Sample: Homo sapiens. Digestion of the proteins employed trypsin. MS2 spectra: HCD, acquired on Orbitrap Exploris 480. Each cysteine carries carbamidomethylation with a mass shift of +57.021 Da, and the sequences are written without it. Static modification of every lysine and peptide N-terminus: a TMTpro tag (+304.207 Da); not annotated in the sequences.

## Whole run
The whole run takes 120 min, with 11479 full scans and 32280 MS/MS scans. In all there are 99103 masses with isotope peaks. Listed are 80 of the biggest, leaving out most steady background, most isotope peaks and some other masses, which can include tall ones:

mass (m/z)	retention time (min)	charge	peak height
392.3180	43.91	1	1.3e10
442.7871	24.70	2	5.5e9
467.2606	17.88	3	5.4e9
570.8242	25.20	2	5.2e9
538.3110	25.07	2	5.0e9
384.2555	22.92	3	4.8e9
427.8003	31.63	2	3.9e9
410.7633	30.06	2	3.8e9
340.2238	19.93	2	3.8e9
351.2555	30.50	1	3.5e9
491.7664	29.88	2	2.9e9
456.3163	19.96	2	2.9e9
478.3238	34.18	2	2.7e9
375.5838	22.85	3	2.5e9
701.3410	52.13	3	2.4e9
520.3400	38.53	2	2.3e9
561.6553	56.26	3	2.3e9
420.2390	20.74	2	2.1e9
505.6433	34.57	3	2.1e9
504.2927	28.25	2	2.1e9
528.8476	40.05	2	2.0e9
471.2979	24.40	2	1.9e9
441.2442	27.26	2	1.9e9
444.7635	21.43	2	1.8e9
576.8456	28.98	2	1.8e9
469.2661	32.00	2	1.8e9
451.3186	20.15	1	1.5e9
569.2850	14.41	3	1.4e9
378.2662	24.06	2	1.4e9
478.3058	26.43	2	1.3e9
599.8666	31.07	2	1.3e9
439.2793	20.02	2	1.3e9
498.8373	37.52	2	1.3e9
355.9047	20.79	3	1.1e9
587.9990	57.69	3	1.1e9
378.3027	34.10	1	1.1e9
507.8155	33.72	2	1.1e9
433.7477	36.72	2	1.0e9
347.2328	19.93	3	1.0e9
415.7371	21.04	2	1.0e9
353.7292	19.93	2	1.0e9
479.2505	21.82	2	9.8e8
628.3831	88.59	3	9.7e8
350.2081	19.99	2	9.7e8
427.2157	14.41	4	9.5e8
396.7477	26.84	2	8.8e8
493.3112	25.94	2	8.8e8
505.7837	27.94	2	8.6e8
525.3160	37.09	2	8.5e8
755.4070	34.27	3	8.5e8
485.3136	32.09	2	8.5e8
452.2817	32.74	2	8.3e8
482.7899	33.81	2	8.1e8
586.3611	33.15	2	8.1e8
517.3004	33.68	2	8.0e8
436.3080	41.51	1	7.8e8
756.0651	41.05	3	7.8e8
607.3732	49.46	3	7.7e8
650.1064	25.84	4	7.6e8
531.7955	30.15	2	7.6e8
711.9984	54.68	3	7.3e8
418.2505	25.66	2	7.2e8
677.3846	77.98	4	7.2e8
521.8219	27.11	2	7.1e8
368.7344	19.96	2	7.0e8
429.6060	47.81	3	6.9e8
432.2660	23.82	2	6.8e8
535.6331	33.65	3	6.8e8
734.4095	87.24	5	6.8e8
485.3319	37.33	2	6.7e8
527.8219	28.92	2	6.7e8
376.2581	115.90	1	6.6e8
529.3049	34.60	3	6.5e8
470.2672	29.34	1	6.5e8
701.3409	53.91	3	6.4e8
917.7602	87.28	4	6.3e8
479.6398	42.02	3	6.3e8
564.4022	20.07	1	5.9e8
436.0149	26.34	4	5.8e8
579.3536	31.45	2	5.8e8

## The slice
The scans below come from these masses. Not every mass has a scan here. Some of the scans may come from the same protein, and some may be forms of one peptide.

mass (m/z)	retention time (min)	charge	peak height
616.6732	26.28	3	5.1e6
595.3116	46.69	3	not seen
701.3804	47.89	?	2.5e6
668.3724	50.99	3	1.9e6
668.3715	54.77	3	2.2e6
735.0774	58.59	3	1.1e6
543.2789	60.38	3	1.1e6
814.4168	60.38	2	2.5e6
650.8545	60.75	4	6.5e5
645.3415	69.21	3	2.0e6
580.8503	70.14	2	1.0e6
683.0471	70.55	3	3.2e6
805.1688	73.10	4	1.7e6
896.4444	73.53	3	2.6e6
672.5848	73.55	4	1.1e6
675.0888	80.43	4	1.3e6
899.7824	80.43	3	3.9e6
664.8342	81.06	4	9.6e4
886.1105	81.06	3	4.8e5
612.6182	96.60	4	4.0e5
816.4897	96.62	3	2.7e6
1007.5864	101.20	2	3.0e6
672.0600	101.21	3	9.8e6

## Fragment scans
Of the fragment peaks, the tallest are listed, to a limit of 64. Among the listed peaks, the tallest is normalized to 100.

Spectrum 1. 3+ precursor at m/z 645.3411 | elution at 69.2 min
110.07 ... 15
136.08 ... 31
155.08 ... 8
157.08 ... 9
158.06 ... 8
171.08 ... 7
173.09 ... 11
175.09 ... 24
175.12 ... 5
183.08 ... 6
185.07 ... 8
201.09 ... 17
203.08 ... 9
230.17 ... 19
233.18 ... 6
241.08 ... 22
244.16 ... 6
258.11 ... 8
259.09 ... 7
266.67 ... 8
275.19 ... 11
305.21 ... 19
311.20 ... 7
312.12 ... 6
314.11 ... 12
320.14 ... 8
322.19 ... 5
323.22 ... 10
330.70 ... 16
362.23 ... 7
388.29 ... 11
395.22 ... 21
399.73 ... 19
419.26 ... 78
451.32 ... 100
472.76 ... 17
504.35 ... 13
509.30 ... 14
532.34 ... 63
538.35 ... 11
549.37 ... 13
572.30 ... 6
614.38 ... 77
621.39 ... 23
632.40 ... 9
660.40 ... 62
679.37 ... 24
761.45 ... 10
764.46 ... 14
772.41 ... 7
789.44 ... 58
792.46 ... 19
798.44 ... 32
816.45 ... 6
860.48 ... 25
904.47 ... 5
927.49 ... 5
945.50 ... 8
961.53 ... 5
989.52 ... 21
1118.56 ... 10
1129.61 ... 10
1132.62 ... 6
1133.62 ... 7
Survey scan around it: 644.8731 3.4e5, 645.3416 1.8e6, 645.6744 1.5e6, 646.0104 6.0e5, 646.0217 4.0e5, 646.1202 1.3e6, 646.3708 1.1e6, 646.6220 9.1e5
Marked peaks: y1 +K (451.32) | y2 +Y (614.38) | y3 +W[Oxidation] (816.45) | y4 +E (945.50) | b1 +N (419.26) | b2 +L (532.34) | b3 +Q (660.40) | b4 +E (789.44) | b5 +A (860.48) | b6 +E (989.52) | b7 +E (1118.56) | y3-H2O (798.44) | y4-H2O (927.49) | b4-NH3 (772.41) | a2 (504.35) | a3 (632.40) | a4 (761.45) | a6 (961.53) | EA-CO internal (173.09) | EA-H2O internal (183.08) | EA internal (201.09) | EE-H2O internal (241.08) | QE internal (258.11) | EE internal (259.09) | Y immonium (136.08) | whole tag (305.21)
Leading candidate: NLQEAEEW[Oxidation]YK (highly likely)

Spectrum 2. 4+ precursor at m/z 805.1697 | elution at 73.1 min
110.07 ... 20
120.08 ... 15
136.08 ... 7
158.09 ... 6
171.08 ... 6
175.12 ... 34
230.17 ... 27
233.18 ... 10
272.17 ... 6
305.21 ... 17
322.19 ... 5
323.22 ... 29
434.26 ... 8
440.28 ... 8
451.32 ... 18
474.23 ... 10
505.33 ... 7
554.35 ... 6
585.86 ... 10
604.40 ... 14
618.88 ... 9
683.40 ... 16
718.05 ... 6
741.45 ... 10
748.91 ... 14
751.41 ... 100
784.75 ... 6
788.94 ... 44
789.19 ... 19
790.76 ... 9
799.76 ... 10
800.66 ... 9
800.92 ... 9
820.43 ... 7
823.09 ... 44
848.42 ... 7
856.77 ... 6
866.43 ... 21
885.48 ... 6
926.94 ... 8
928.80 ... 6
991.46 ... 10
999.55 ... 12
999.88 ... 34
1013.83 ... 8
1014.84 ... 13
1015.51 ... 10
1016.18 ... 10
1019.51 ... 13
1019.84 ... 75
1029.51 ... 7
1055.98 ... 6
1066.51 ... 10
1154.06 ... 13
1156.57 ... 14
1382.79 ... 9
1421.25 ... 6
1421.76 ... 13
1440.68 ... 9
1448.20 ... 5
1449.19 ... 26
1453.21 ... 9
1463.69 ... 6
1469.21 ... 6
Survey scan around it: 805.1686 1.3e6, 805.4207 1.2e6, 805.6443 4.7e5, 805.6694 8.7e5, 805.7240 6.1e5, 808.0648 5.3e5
Marked peaks: y1 +R (175.12) | y2 +F (322.19) | y6 (751.41) | y7 +N[Deamidated] (866.43) | y9 +AE (1066.51) | y15++ (926.94) | y16++ +E (991.46) | y17++ +E (1055.98) | y20+++ +KLQ (928.80) | b1 +E (434.26) | b4++ +KLQ (554.35) | b5++ +E (618.88) | b6++ +E (683.40) | b7++ +M (748.91) | b12+++ (718.05) | b14+++ +AE (784.75) | b15+++ +N[Deamidated] (823.09) | b16+++ +T (856.77) | y1-NH3 (158.09) | y7-H2O (848.42) | precursor-H2O++++ (800.66) | precursor-NH3++++ (800.92) | F immonium (120.08) | whole tag (305.21)
Leading candidate: EKLQEEMLQREEAEN[Deamidated]TLQSFR (almost certain)

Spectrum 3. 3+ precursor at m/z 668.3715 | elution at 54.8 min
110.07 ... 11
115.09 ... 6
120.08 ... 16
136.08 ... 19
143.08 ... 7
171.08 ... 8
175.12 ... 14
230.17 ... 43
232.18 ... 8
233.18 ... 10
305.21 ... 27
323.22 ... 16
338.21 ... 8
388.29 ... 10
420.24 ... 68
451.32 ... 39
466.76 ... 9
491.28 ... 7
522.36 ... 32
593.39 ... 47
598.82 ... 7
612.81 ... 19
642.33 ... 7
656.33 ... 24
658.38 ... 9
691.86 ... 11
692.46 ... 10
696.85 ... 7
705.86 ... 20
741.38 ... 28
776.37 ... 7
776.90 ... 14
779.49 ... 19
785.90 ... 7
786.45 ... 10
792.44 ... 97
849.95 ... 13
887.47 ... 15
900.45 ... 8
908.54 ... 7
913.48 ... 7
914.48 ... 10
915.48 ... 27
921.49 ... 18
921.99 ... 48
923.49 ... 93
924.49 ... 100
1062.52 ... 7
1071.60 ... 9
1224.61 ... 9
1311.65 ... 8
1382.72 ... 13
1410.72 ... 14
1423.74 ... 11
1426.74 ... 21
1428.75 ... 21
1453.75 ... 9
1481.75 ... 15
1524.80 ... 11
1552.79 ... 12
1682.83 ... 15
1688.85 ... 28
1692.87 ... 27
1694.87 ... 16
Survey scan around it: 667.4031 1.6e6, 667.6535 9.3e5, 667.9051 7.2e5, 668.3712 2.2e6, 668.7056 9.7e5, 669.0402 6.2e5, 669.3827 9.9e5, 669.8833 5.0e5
Marked peaks: y1 +K (451.32) | y2 +A (522.36) | y3 +A (593.39) | y4 +V (692.46) | y5 +S (779.49) | y6 +E (908.54) | y7 +Y (1071.60) | y11++ (792.44) | b1 +D (420.24) | b3++ +VR (338.21) | b5++ +QQ[Deamidated] (466.76) | b7 +YE (1224.61) | b7++ (612.81) | b8 +S (1311.65) | b8++ (656.33) | b9 +V (1410.72) | b9++ (705.86) | b10 +A (1481.75) | b10++ (741.38) | b11 +A (1552.79) | b11++ (776.90) | b3-NH3 (658.38) | b4-NH3 (786.45) | b5-NH3 (915.48) | b9-H2O++ (696.85) | a9 (1382.72) | a10 (1453.75) | a11 (1524.80) | AA-CO internal (115.09) | AA internal (143.08) | Y immonium (136.08) | whole tag (305.21)
Leading candidate: DVRQQ[Deamidated]YESVAAK (more likely than not); or DVRQ[Deamidated]QYESVAAK (less likely)

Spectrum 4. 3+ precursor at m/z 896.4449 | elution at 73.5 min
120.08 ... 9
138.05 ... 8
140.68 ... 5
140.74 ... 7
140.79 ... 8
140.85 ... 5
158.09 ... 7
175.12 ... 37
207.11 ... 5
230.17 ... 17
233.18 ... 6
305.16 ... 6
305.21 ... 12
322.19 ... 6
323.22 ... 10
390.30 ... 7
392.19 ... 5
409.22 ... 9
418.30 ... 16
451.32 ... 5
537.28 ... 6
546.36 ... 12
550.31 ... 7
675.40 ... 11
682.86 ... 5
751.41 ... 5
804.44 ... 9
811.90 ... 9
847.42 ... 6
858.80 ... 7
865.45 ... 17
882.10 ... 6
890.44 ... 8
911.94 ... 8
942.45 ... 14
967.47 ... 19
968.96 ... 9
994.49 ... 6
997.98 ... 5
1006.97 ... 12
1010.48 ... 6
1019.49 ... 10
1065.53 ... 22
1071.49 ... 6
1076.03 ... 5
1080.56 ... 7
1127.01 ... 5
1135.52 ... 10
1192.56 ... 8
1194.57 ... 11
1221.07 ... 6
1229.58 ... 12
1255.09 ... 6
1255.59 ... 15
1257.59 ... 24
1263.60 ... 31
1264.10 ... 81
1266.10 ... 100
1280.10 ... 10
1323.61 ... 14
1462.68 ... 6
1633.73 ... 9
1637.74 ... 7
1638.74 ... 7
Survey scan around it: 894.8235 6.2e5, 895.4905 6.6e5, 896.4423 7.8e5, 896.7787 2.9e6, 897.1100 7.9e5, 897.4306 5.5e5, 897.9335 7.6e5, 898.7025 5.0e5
Compared with scan 2, this peptide measures about 530.34 Da lighter. The peaks in common include that scan's y1, y2 and y6.
Marked peaks: y1 +R (175.12) | y2 +F (322.19) | y3 +S (409.22) | y4 +Q (537.28) | y6 +TL (751.41) | y7 +N (865.45) | y8 +E (994.49) | y9 +A (1065.53) | y10 +E (1194.57) | y11 +E (1323.61) | y15++ (942.45) | y16++ +E (1006.97) | y17++ +E (1071.49) | y18++ +Q (1135.52) | b1 +L (418.30) | b2 +Q (546.36) | b3 +E (675.40) | b4 +E (804.44) | b5 +M[Dioxidation] (967.47) | b6 +L (1080.56) | b8++ +QR (682.86) | b10++ +EE (811.90) | b11++ +A (847.42) | b12++ +E (911.94) | b13++ +N (968.96) | b14++ +T (1019.49) | b15++ +L (1076.03) | y1-NH3 (158.09) | y2-NH3 (305.16) | y3-NH3 (392.19) | y12-NH3 (1462.68) | y18-NH3++ (1127.01) | b14-H2O++ (1010.48) | a1 (390.30) | precursor-H2O+++ (890.44) | F immonium (120.08) | whole tag (305.21)
Leading candidate: LQEEM[Dioxidation]LQREEAENTLQSFR (highly likely)

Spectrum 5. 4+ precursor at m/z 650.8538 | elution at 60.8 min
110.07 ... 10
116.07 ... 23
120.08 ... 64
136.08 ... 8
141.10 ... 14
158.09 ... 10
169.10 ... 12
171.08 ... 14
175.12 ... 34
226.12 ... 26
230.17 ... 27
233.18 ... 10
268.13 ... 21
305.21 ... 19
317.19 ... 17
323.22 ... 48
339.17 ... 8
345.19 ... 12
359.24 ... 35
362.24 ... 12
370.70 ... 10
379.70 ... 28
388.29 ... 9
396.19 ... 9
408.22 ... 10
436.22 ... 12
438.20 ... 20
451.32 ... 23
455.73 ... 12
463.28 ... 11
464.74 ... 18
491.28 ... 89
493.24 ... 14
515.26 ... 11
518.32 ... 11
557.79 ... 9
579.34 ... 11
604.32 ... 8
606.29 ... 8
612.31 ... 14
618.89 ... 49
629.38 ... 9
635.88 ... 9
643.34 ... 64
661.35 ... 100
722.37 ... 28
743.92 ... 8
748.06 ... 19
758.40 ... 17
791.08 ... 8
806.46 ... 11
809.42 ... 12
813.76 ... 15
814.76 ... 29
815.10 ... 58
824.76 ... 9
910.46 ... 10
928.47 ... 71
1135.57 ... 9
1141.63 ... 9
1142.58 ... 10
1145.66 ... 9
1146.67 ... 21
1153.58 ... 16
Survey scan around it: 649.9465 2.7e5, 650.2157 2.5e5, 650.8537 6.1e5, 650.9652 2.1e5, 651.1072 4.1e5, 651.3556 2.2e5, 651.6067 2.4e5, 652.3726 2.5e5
Marked peaks: y1 +R (175.12) | y3 +AL (359.24) | y10++ (557.79) | y13++ +LSE (722.37) | b5++ (579.34) | b6++ +L (635.88) | b8++ +SE (743.92) | b15+++ (748.06) | y1-NH3 (158.09) | F immonium (120.08) | whole tag (305.21)
Leading candidate: SKFADLSEAANRNNDALR (highly likely)

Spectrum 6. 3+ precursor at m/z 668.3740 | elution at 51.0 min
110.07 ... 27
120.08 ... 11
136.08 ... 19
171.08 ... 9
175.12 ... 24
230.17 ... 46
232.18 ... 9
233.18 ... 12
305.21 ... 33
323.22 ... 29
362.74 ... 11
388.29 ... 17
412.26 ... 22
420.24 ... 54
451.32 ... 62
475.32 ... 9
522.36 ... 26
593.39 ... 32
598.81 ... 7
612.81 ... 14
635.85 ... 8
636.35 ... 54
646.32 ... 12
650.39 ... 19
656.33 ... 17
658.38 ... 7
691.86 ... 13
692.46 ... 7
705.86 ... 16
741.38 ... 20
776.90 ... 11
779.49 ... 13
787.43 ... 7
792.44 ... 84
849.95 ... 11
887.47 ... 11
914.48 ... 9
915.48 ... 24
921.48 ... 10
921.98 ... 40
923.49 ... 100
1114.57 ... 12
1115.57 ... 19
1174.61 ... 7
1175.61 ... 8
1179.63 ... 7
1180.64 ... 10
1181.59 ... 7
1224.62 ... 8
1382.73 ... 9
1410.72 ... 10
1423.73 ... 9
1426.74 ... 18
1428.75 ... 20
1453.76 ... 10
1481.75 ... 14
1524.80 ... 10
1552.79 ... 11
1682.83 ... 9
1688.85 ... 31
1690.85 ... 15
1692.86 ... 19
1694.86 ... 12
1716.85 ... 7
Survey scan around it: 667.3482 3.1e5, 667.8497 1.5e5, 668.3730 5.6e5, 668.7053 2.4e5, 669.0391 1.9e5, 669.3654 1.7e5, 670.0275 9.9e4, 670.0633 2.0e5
Marked peaks: y1 +K (451.32) | y2 +A (522.36) | y3 +A (593.39) | y4 +V (692.46) | y5 +S (779.49) | y11++ (792.44) | b1 +D (420.24) | b7 (1224.62) | b7++ (612.81) | b8++ +S (656.33) | b9 +V (1410.72) | b9++ (705.86) | b10 +A (1481.75) | b10++ (741.38) | b11 +A (1552.79) | b11++ (776.90) | b3-NH3 (658.38) | b4-NH3 (787.43) | b5-NH3 (915.48) | a9 (1382.73) | a10 (1453.76) | a11 (1524.80) | Y immonium (136.08) | whole tag (305.21)
Leading candidate: DVRQ[Deamidated]QYESVAAK (highly likely); or DVRQQ[Deamidated]YESVAAK (less likely)

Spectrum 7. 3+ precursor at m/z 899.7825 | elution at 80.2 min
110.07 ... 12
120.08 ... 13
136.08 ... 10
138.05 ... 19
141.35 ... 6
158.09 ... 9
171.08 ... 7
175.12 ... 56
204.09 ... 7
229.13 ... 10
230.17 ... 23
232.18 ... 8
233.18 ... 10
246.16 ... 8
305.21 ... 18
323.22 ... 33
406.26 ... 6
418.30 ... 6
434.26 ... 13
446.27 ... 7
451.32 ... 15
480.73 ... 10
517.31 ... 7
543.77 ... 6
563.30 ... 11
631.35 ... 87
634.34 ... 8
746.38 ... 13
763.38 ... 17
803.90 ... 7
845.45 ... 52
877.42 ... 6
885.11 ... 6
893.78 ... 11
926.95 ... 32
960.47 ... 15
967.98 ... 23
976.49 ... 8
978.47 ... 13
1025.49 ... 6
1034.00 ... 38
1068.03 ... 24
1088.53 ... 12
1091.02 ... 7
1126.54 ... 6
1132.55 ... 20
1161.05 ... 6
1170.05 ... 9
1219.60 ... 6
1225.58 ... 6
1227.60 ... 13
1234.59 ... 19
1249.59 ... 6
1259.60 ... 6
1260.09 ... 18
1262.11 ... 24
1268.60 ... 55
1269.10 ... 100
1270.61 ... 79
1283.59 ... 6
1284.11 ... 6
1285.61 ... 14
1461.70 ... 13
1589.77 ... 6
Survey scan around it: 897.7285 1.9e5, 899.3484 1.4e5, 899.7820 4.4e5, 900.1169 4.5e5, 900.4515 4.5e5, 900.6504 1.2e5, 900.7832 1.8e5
Marked peaks: y1 +R (175.12) | y2 +A (246.16) | y4 +SL (446.27) | y5 +A (517.31) | y6 +N (631.35) | y7 +D (746.38) | y8 +V (845.45) | y9 +D (960.47) | y10 +Q (1088.53) | y14++ (803.90) | y17++ +NTL (967.98) | y19++ +AE (1068.03) | y20++ +E (1132.55) | b1 +E (434.26) | b2 +E (563.30) | b3 +A (634.34) | b4 +E (763.38) | b5 +N (877.42) | b6 +T (978.47) | b8 +LQ (1219.60) | b13++ (926.95) | b14++ +V (976.49) | b15++ +D (1034.00) | b16++ +N (1091.02) | b17++ +A (1126.54) | b18++ +S (1170.05) | b20++ +LA (1262.11) | y1-NH3 (158.09) | y2-NH3 (229.13) | y11-NH3 (1227.60) | y13-NH3 (1461.70) | y14-NH3 (1589.77) | b15-NH3++ (1025.49) | b18-H2O++ (1161.05) | a1 (406.26) | precursor-H2O+++ (893.78) | F immonium (120.08) | whole tag (305.21)
Leading candidate: EEAENTLQSFRQDVDNASLAR (almost certain)

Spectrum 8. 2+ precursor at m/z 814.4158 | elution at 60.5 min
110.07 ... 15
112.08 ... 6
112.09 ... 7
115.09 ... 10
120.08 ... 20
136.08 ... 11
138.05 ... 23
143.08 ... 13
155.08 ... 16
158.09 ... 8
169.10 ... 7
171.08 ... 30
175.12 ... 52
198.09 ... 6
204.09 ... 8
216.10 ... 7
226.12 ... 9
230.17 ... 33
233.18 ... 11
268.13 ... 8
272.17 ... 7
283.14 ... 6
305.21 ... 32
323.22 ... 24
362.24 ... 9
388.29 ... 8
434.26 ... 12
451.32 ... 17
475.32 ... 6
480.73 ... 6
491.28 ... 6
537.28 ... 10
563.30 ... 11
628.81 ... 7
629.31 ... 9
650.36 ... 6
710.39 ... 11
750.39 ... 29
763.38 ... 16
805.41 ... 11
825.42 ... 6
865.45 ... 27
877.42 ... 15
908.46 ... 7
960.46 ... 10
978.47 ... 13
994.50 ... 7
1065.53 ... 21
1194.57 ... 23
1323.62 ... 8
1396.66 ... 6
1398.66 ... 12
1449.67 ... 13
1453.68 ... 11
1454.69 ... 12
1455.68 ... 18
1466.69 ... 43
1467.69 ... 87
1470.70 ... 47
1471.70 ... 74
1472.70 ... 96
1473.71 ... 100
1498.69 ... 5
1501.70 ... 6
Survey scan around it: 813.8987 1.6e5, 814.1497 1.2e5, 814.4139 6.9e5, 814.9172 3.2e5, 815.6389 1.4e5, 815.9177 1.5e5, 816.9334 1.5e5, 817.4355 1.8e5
Compared with scan 7, this peptide measures about 1069.51 Da lighter. Recurring here: scan 7's b1, b2, b4, b5, b6 and y1.
Marked peaks: y1 +R (175.12) | y4 +QSF (537.28) | y5 +L (650.36) | y7 +NT (865.45) | y8 +E (994.50) | y9 +A (1065.53) | y10 +E (1194.57) | b1 +E (434.26) | b2 +E (563.30) | b4 +AE (763.38) | b5 +N (877.42) | b6 +T (978.47) | y1-NH3 (158.09) | b6-H2O (960.46) | precursor-H2O++ (805.41) | R-NH3 immonium (112.09) | F immonium (120.08) | whole tag (305.21)
Leading candidate: EEAENTLQSFR (almost certain)

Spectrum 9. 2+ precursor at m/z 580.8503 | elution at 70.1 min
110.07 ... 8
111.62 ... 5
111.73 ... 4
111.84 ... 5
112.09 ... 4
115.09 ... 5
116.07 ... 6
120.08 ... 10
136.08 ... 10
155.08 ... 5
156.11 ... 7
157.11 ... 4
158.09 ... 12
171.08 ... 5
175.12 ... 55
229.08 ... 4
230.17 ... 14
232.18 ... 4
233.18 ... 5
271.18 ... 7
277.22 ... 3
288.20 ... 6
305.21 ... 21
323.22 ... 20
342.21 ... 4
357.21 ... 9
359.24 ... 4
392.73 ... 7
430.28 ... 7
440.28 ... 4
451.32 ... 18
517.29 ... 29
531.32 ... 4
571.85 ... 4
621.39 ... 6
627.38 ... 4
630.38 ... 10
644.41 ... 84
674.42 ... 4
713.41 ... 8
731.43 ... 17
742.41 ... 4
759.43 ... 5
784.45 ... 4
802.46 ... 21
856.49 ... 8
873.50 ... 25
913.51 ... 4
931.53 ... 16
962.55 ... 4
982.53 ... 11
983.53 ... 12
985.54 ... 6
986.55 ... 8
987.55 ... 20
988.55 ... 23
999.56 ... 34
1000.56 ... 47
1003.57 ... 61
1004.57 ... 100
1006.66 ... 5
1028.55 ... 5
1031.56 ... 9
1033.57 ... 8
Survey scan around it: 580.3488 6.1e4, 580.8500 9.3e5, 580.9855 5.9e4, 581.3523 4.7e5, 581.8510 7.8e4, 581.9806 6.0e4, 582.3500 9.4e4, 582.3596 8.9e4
Marked peaks: y1 +R (175.12) | y2 +L (288.20) | y3 +A (359.24) | y4 +A (430.28) | y5 +T (531.32) | y6 +L (644.41) | y7 +D (759.43) | b2 +PD (517.29) | b3 +L (630.38) | b4 +T (731.43) | b5 +A (802.46) | b6 +A (873.50) | y1-H2O (157.11) | y1-NH3 (158.09) | y2-NH3 (271.18) | y3-NH3 (342.21) | y6-NH3 (627.38) | y7-NH3 (742.41) | b4-H2O (713.41) | b5-H2O (784.45) | precursor-H2O++ (571.85) | LTAA internal (357.21) | R-NH3 immonium (112.09) | whole tag (305.21)
Leading candidate: PDLTAALR (almost certain)

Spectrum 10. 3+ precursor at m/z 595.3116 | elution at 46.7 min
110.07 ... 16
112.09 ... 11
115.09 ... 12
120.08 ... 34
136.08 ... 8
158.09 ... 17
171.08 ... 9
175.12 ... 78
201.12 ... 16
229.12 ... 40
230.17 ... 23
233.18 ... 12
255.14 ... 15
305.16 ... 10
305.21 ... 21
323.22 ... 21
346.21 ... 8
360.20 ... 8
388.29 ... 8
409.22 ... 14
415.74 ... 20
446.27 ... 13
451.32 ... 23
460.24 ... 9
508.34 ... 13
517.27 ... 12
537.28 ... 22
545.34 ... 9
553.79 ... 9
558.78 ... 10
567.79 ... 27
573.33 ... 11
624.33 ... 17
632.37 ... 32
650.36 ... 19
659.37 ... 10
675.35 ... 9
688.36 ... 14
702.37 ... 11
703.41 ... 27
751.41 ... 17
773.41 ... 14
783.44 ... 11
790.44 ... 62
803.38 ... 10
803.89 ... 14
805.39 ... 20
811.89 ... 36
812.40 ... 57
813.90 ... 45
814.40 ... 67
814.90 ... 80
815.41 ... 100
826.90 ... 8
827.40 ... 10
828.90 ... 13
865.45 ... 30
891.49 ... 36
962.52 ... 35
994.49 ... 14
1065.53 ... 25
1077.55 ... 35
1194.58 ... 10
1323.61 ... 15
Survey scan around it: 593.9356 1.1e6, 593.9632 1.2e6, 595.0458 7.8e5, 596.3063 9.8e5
Compared with scan 8, the neutral mass is about 156.10 Da heavier. Recurring here: scan 8's y1, y4, y5, y7, y8, y9 and y10.
Marked peaks: y1 +R (175.12) | y3 +SF (409.22) | y4 +Q (537.28) | y5 +L (650.36) | y6 +T (751.41) | y7 +N (865.45) | y8 +E (994.49) | y9 +A (1065.53) | y10 +E (1194.58) | y11 +E (1323.61) | b3++ +REE (360.20) | b4 +A (790.44) | b5++ +E (460.24) | b6++ +N (517.27) | b7++ +T (567.79) | b8++ +L (624.33) | b9++ +Q (688.36) | y1-NH3 (158.09) | y2-NH3 (305.16) | b2-NH3 (573.33) | b3-NH3 (702.37) | b4-NH3 (773.41) | b7-H2O++ (558.78) | R-NH3 immonium (112.09) | F immonium (120.08) | whole tag (305.21)
Leading candidate: REEAENTLQSFR (almost certain)

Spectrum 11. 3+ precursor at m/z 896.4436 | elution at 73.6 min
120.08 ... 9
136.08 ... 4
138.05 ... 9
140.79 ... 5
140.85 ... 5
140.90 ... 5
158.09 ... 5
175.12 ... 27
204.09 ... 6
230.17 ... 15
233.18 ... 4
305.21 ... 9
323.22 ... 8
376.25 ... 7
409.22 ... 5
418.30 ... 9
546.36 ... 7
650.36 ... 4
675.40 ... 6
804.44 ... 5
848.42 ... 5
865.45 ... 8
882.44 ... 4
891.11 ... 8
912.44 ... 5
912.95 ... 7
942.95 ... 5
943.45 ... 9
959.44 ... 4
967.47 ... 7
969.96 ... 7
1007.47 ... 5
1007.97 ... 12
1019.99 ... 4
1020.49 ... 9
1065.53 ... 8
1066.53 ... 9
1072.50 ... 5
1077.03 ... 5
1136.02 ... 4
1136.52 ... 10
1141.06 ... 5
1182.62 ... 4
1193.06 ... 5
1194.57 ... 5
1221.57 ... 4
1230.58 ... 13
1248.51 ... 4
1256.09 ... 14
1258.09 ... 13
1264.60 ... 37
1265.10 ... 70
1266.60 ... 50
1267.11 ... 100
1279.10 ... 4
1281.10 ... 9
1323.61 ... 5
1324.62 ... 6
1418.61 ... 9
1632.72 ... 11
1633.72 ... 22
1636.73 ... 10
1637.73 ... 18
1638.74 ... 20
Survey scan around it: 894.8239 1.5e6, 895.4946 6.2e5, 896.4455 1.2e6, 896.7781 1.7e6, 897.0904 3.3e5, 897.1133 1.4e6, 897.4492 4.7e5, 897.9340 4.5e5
The same precursor as scan 4 and at about the same time. Shared peaks include that scan's b4, b5, y1, y3, y7, y9, y10 and y11.
Marked peaks: y1 +R (175.12) | y3 +SF (409.22) | y5 +LQ (650.36) | y7 +NT (865.45) | y9 +AE (1065.53) | y10 +E (1194.57) | y11 +E (1323.61) | b1 +L (418.30) | b2 +Q (546.36) | b3 +E (675.40) | b4 +E (804.44) | b5 +M[Dioxidation] (967.47) | y1-NH3 (158.09) | y7-NH3 (848.42) | F immonium (120.08) | whole tag (305.21) | y9 isotope (1066.53) | y11 isotope (1324.62)
Leading candidate: LQEEM[Dioxidation]LQREEAENTLQSFR (highly likely)

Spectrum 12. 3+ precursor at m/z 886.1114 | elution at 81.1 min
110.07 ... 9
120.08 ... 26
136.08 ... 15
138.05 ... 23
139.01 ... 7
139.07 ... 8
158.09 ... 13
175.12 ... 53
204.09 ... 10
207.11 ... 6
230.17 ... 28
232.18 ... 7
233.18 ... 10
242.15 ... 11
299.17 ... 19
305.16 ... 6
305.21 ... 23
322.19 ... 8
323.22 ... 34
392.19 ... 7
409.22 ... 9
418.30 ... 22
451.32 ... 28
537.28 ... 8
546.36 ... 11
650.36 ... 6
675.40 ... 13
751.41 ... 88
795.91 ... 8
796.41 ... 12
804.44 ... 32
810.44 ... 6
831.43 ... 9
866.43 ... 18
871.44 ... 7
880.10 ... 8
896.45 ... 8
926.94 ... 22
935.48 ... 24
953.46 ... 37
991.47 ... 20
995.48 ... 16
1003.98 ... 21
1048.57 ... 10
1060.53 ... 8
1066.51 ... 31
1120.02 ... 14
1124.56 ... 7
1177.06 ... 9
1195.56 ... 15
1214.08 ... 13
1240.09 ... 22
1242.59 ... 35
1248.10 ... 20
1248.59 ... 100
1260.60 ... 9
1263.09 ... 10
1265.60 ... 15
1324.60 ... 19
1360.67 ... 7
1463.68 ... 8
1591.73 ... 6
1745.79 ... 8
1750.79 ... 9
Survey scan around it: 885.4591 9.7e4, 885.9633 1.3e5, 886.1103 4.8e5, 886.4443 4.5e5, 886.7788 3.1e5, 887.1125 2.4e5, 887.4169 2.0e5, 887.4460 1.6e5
Relative to scan 2, the neutral mass is about 561.34 Da lighter. The peaks in common include scan 2's y1, y2, y6, y7, y9, y15++ and y16++.
Marked peaks: y1 +R (175.12) | y2 +F (322.19) | y3 +S (409.22) | y4 +Q (537.28) | y5 +L (650.36) | y6 +T (751.41) | y7 +N[Deamidated] (866.43) | y8 +E (995.48) | y9 +A (1066.51) | y10 +E (1195.56) | y11 +E (1324.60) | y15++ (926.94) | y16++ +E (991.47) | y18++ +QE (1120.02) | b1 +L (418.30) | b2 +Q (546.36) | b3 +E (675.40) | b4 +E (804.44) | b5 +M (935.48) | b6 +L (1048.57) | b10++ (795.91) | b11++ +A (831.43) | b13++ +EN[Deamidated] (953.46) | b14++ +T (1003.98) | b15++ +L (1060.53) | b16++ +Q (1124.56) | y1-NH3 (158.09) | y2-NH3 (305.16) | y3-NH3 (392.19) | y12-NH3 (1463.68) | y13-NH3 (1591.73) | precursor-H2O+++ (880.10) | LQ internal (242.15) | F immonium (120.08) | whole tag (305.21) | b10++ isotope (796.41)
Leading candidate: LQEEMLQREEAEN[Deamidated]TLQSFR (almost certain)

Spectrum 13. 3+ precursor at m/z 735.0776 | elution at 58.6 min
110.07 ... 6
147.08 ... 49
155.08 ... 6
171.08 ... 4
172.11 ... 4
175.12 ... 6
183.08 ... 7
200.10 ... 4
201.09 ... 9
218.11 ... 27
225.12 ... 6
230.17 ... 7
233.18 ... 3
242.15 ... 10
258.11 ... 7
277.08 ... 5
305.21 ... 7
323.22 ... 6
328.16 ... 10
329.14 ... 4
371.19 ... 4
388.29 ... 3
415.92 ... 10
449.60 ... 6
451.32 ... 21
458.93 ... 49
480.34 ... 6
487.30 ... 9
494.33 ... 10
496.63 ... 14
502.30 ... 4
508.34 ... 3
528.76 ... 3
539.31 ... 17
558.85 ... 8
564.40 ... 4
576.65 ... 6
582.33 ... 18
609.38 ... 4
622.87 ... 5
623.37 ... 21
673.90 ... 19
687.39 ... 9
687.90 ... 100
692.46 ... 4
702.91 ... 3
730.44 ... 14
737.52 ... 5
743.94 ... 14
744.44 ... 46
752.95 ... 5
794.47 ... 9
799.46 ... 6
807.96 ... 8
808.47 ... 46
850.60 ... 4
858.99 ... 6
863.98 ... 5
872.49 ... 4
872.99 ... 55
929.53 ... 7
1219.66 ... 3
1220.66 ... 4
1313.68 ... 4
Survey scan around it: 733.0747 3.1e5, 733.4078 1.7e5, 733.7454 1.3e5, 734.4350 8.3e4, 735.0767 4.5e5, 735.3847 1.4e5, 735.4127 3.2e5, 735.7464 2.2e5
Marked peaks: y1 +Q (147.08) | y2 +A (218.11) | b1 +K (737.52) | b2 +L (850.60) | b3++ +H (494.33) | b4++ +E (558.85) | b5++ +E (623.37) | b6++ +E (687.90) | b7++ +I (744.44) | b8++ +Q (808.47) | b9++ +E (872.99) | b10++ +L (929.53) | y2-H2O (200.10) | y2-NH3 (201.09) | y3-H2O (328.16) | y3-NH3 (329.14) | b8-H2O++ (799.46) | b9-H2O++ (863.98) | IQ internal (242.15) | QE internal (258.11) | EIQ internal (371.19) | H immonium (110.07) | whole tag (305.21)
Leading candidate: KLHEEEIQELQAQ (almost certain)

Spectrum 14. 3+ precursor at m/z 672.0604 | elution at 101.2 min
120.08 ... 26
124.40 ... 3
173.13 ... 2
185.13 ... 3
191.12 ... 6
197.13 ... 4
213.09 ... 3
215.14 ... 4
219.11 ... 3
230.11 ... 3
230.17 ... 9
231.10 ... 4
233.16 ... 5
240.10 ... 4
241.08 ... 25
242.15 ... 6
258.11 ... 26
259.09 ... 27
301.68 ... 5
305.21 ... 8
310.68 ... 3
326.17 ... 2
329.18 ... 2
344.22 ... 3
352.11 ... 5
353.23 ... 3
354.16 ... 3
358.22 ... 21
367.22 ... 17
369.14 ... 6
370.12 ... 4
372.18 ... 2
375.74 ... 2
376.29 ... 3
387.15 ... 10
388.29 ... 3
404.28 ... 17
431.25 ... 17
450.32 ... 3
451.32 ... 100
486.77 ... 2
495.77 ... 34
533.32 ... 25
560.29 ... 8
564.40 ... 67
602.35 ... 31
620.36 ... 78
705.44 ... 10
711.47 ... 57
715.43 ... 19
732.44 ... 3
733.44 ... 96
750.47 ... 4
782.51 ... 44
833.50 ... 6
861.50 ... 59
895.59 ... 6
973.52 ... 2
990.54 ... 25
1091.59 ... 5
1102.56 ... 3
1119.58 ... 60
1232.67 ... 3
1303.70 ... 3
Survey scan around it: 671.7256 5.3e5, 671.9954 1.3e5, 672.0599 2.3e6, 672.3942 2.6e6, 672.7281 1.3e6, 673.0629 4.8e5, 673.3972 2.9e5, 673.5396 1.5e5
Marked peaks: y1 +K (451.32) | y2 +L (564.40) | y3 +F (711.47) | y4 +A (782.51) | y5 +I (895.59) | b1 +V (404.28) | b2 +E (533.32) | b3 +S (620.36) | b4 +L (733.44) | b5 +Q (861.50) | b6 +E (990.54) | b7 +E (1119.58) | b8 +I (1232.67) | b9 +A (1303.70) | b3-H2O (602.35) | b4-H2O (715.43) | b6-NH3 (973.52) | b7-NH3 (1102.56) | a1 (376.29) | a4 (705.44) | a5 (833.50) | a7 (1091.59) | IA internal (185.13) | AF-CO internal (191.12) | AF internal (219.11) | QE-CO internal (230.11) | EE-CO internal (231.10) | QE-H2O internal (240.10) | EE-H2O internal (241.08) | LQ internal (242.15) | QE internal (258.11) | EE internal (259.09) | SLQ internal (329.18) | EEI-H2O internal (354.16) | QEE-H2O internal (369.14) | EEI internal (372.18) | QEE internal (387.15) | F immonium (120.08) | whole tag (305.21)
Leading candidate: VESLQEEIAFLK (almost certain)

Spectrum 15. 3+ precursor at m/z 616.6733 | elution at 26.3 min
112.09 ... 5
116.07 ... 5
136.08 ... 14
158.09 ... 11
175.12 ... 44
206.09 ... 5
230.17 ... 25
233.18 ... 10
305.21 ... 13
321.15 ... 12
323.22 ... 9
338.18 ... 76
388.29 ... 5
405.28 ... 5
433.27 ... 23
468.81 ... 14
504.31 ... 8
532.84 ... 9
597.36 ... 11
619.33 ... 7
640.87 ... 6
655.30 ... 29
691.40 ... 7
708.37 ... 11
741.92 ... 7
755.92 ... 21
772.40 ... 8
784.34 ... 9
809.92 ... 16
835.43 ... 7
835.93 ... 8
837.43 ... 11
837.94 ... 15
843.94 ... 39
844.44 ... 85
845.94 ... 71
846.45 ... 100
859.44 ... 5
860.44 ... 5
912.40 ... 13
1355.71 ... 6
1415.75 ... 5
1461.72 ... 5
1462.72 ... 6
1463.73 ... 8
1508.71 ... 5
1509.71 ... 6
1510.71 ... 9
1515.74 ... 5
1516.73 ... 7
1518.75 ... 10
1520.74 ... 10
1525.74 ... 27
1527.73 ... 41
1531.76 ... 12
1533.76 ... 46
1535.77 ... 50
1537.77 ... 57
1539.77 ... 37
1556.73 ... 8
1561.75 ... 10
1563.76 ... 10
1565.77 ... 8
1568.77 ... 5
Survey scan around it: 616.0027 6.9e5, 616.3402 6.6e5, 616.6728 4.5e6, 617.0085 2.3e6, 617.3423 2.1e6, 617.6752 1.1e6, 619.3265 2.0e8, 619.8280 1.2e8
Marked peaks: y1 +R (175.12) | y2 +Y (338.18) | y5 +STE (655.30) | y6 +E (784.34) | y7 +Q (912.40) | y9 +AK (1415.75) | y9++ (708.37) | b1 +Q (433.27) | b2 +A (504.31) | b3++ +K (468.81) | b4++ +Q (532.84) | b5++ +E (597.36) | b6++ +S (640.87) | b7++ +T (691.40) | b8++ +E (755.92) | y1-NH3 (158.09) | y2-NH3 (321.15) | a1 (405.28) | R-NH3 immonium (112.09) | Y immonium (136.08) | whole tag (305.21)
Leading candidate: QAKQESTEYR (almost certain)

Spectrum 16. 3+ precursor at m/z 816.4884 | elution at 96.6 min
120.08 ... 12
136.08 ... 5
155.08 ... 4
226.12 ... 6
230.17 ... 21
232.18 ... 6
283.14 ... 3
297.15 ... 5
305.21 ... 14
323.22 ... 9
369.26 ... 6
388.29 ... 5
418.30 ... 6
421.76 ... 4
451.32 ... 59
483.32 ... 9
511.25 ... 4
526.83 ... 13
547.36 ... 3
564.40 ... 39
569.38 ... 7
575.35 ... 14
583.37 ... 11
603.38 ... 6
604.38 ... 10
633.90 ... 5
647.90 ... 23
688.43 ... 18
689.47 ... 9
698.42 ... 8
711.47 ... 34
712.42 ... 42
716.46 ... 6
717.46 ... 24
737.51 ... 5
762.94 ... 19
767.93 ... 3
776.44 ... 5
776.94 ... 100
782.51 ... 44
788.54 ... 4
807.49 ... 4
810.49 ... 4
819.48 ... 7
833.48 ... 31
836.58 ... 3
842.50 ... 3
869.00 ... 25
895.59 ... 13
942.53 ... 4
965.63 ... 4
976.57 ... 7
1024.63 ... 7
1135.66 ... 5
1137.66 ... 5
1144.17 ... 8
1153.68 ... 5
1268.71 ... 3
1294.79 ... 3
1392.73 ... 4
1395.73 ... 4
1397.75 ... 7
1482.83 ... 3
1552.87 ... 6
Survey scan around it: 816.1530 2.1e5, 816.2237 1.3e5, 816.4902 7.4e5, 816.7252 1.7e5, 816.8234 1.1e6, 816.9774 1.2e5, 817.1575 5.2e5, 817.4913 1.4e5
Relative to scan 14, the neutral mass is about 433.28 Da heavier. The peaks in common include that scan's y1, y2, y3, y4 and y5. Shifted by that mass: scan 14's b5 to 1294.79 (b6 here), b7 to 1552.87 (b8 here).
Marked peaks: y1 +K (451.32) | y2 +L (564.40) | y3 +F (711.47) | y4 +A (782.51) | y5 +I (895.59) | y6 +E (1024.63) | y7 +E (1153.68) | y10 +SLQ[Deamidated] (1482.83) | b1 +K (737.51) | b1++ (369.26) | b2 +V (836.58) | b3 +E (965.63) | b3++ (483.32) | b4++ +S (526.83) | b5++ +L (583.37) | b6 +Q[Deamidated] (1294.79) | b6++ (647.90) | b7++ +E (712.42) | b8 +E (1552.87) | b8++ (776.94) | b9++ +I (833.48) | b10++ +A (869.00) | b11++ +F (942.53) | y7-H2O (1135.66) | b8-H2O++ (767.93) | precursor-H2O+++ (810.49) | F immonium (120.08) | whole tag (305.21)
Leading candidate: KVESLQ[Deamidated]EEIAFLK (almost certain)

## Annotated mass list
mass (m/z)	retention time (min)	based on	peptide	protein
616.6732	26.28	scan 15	QAKQESTEYR	VIM
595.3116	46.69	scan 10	REEAENTLQSFR	VIM
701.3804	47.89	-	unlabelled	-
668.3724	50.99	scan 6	DVRQ[Deamidated]QYESVAAK (site uncertain)	VIM
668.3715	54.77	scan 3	DVRQQ[Deamidated]YESVAAK (site uncertain)	VIM
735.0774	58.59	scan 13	KLHEEEIQELQAQ	VIM
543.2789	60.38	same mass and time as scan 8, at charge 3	EEAENTLQSFR	VIM
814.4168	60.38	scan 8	EEAENTLQSFR	VIM
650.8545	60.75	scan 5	SKFADLSEAANRNNDALR	VIM
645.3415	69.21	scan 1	NLQEAEEW[Oxidation]YK	VIM (or a close relative)
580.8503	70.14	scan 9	PDLTAALR	VIM (or a close relative)
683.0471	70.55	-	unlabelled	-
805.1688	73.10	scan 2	EKLQEEMLQREEAEN[Deamidated]TLQSFR	VIM
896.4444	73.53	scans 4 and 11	LQEEM[Dioxidation]LQREEAENTLQSFR	VIM
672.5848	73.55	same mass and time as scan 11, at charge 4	LQEEM[Dioxidation]LQREEAENTLQSFR	VIM
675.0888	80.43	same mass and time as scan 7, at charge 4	EEAENTLQSFRQDVDNASLAR	VIM
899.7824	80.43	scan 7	EEAENTLQSFRQDVDNASLAR	VIM
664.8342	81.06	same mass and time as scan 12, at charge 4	LQEEMLQREEAEN[Deamidated]TLQSFR	VIM
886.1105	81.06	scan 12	LQEEMLQREEAEN[Deamidated]TLQSFR	VIM
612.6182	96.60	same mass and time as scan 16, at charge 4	KVESLQ[Deamidated]EEIAFLK	VIM
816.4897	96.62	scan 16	KVESLQ[Deamidated]EEIAFLK	VIM
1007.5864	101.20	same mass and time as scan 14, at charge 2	VESLQEEIAFLK	VIM
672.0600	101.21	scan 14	VESLQEEIAFLK	VIM

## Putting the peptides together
- Scans 1, 2, 3, 4, 5, 6, 7, 8, 9, 10, 11, 12, 13, 14, 15 and 16: 13 peptides of Vimentin (VIM, P08670). These scans cover residues 187-217, 223-248 and 263-320 of its 466 residues. 2 of the peptides could also come from a close relative.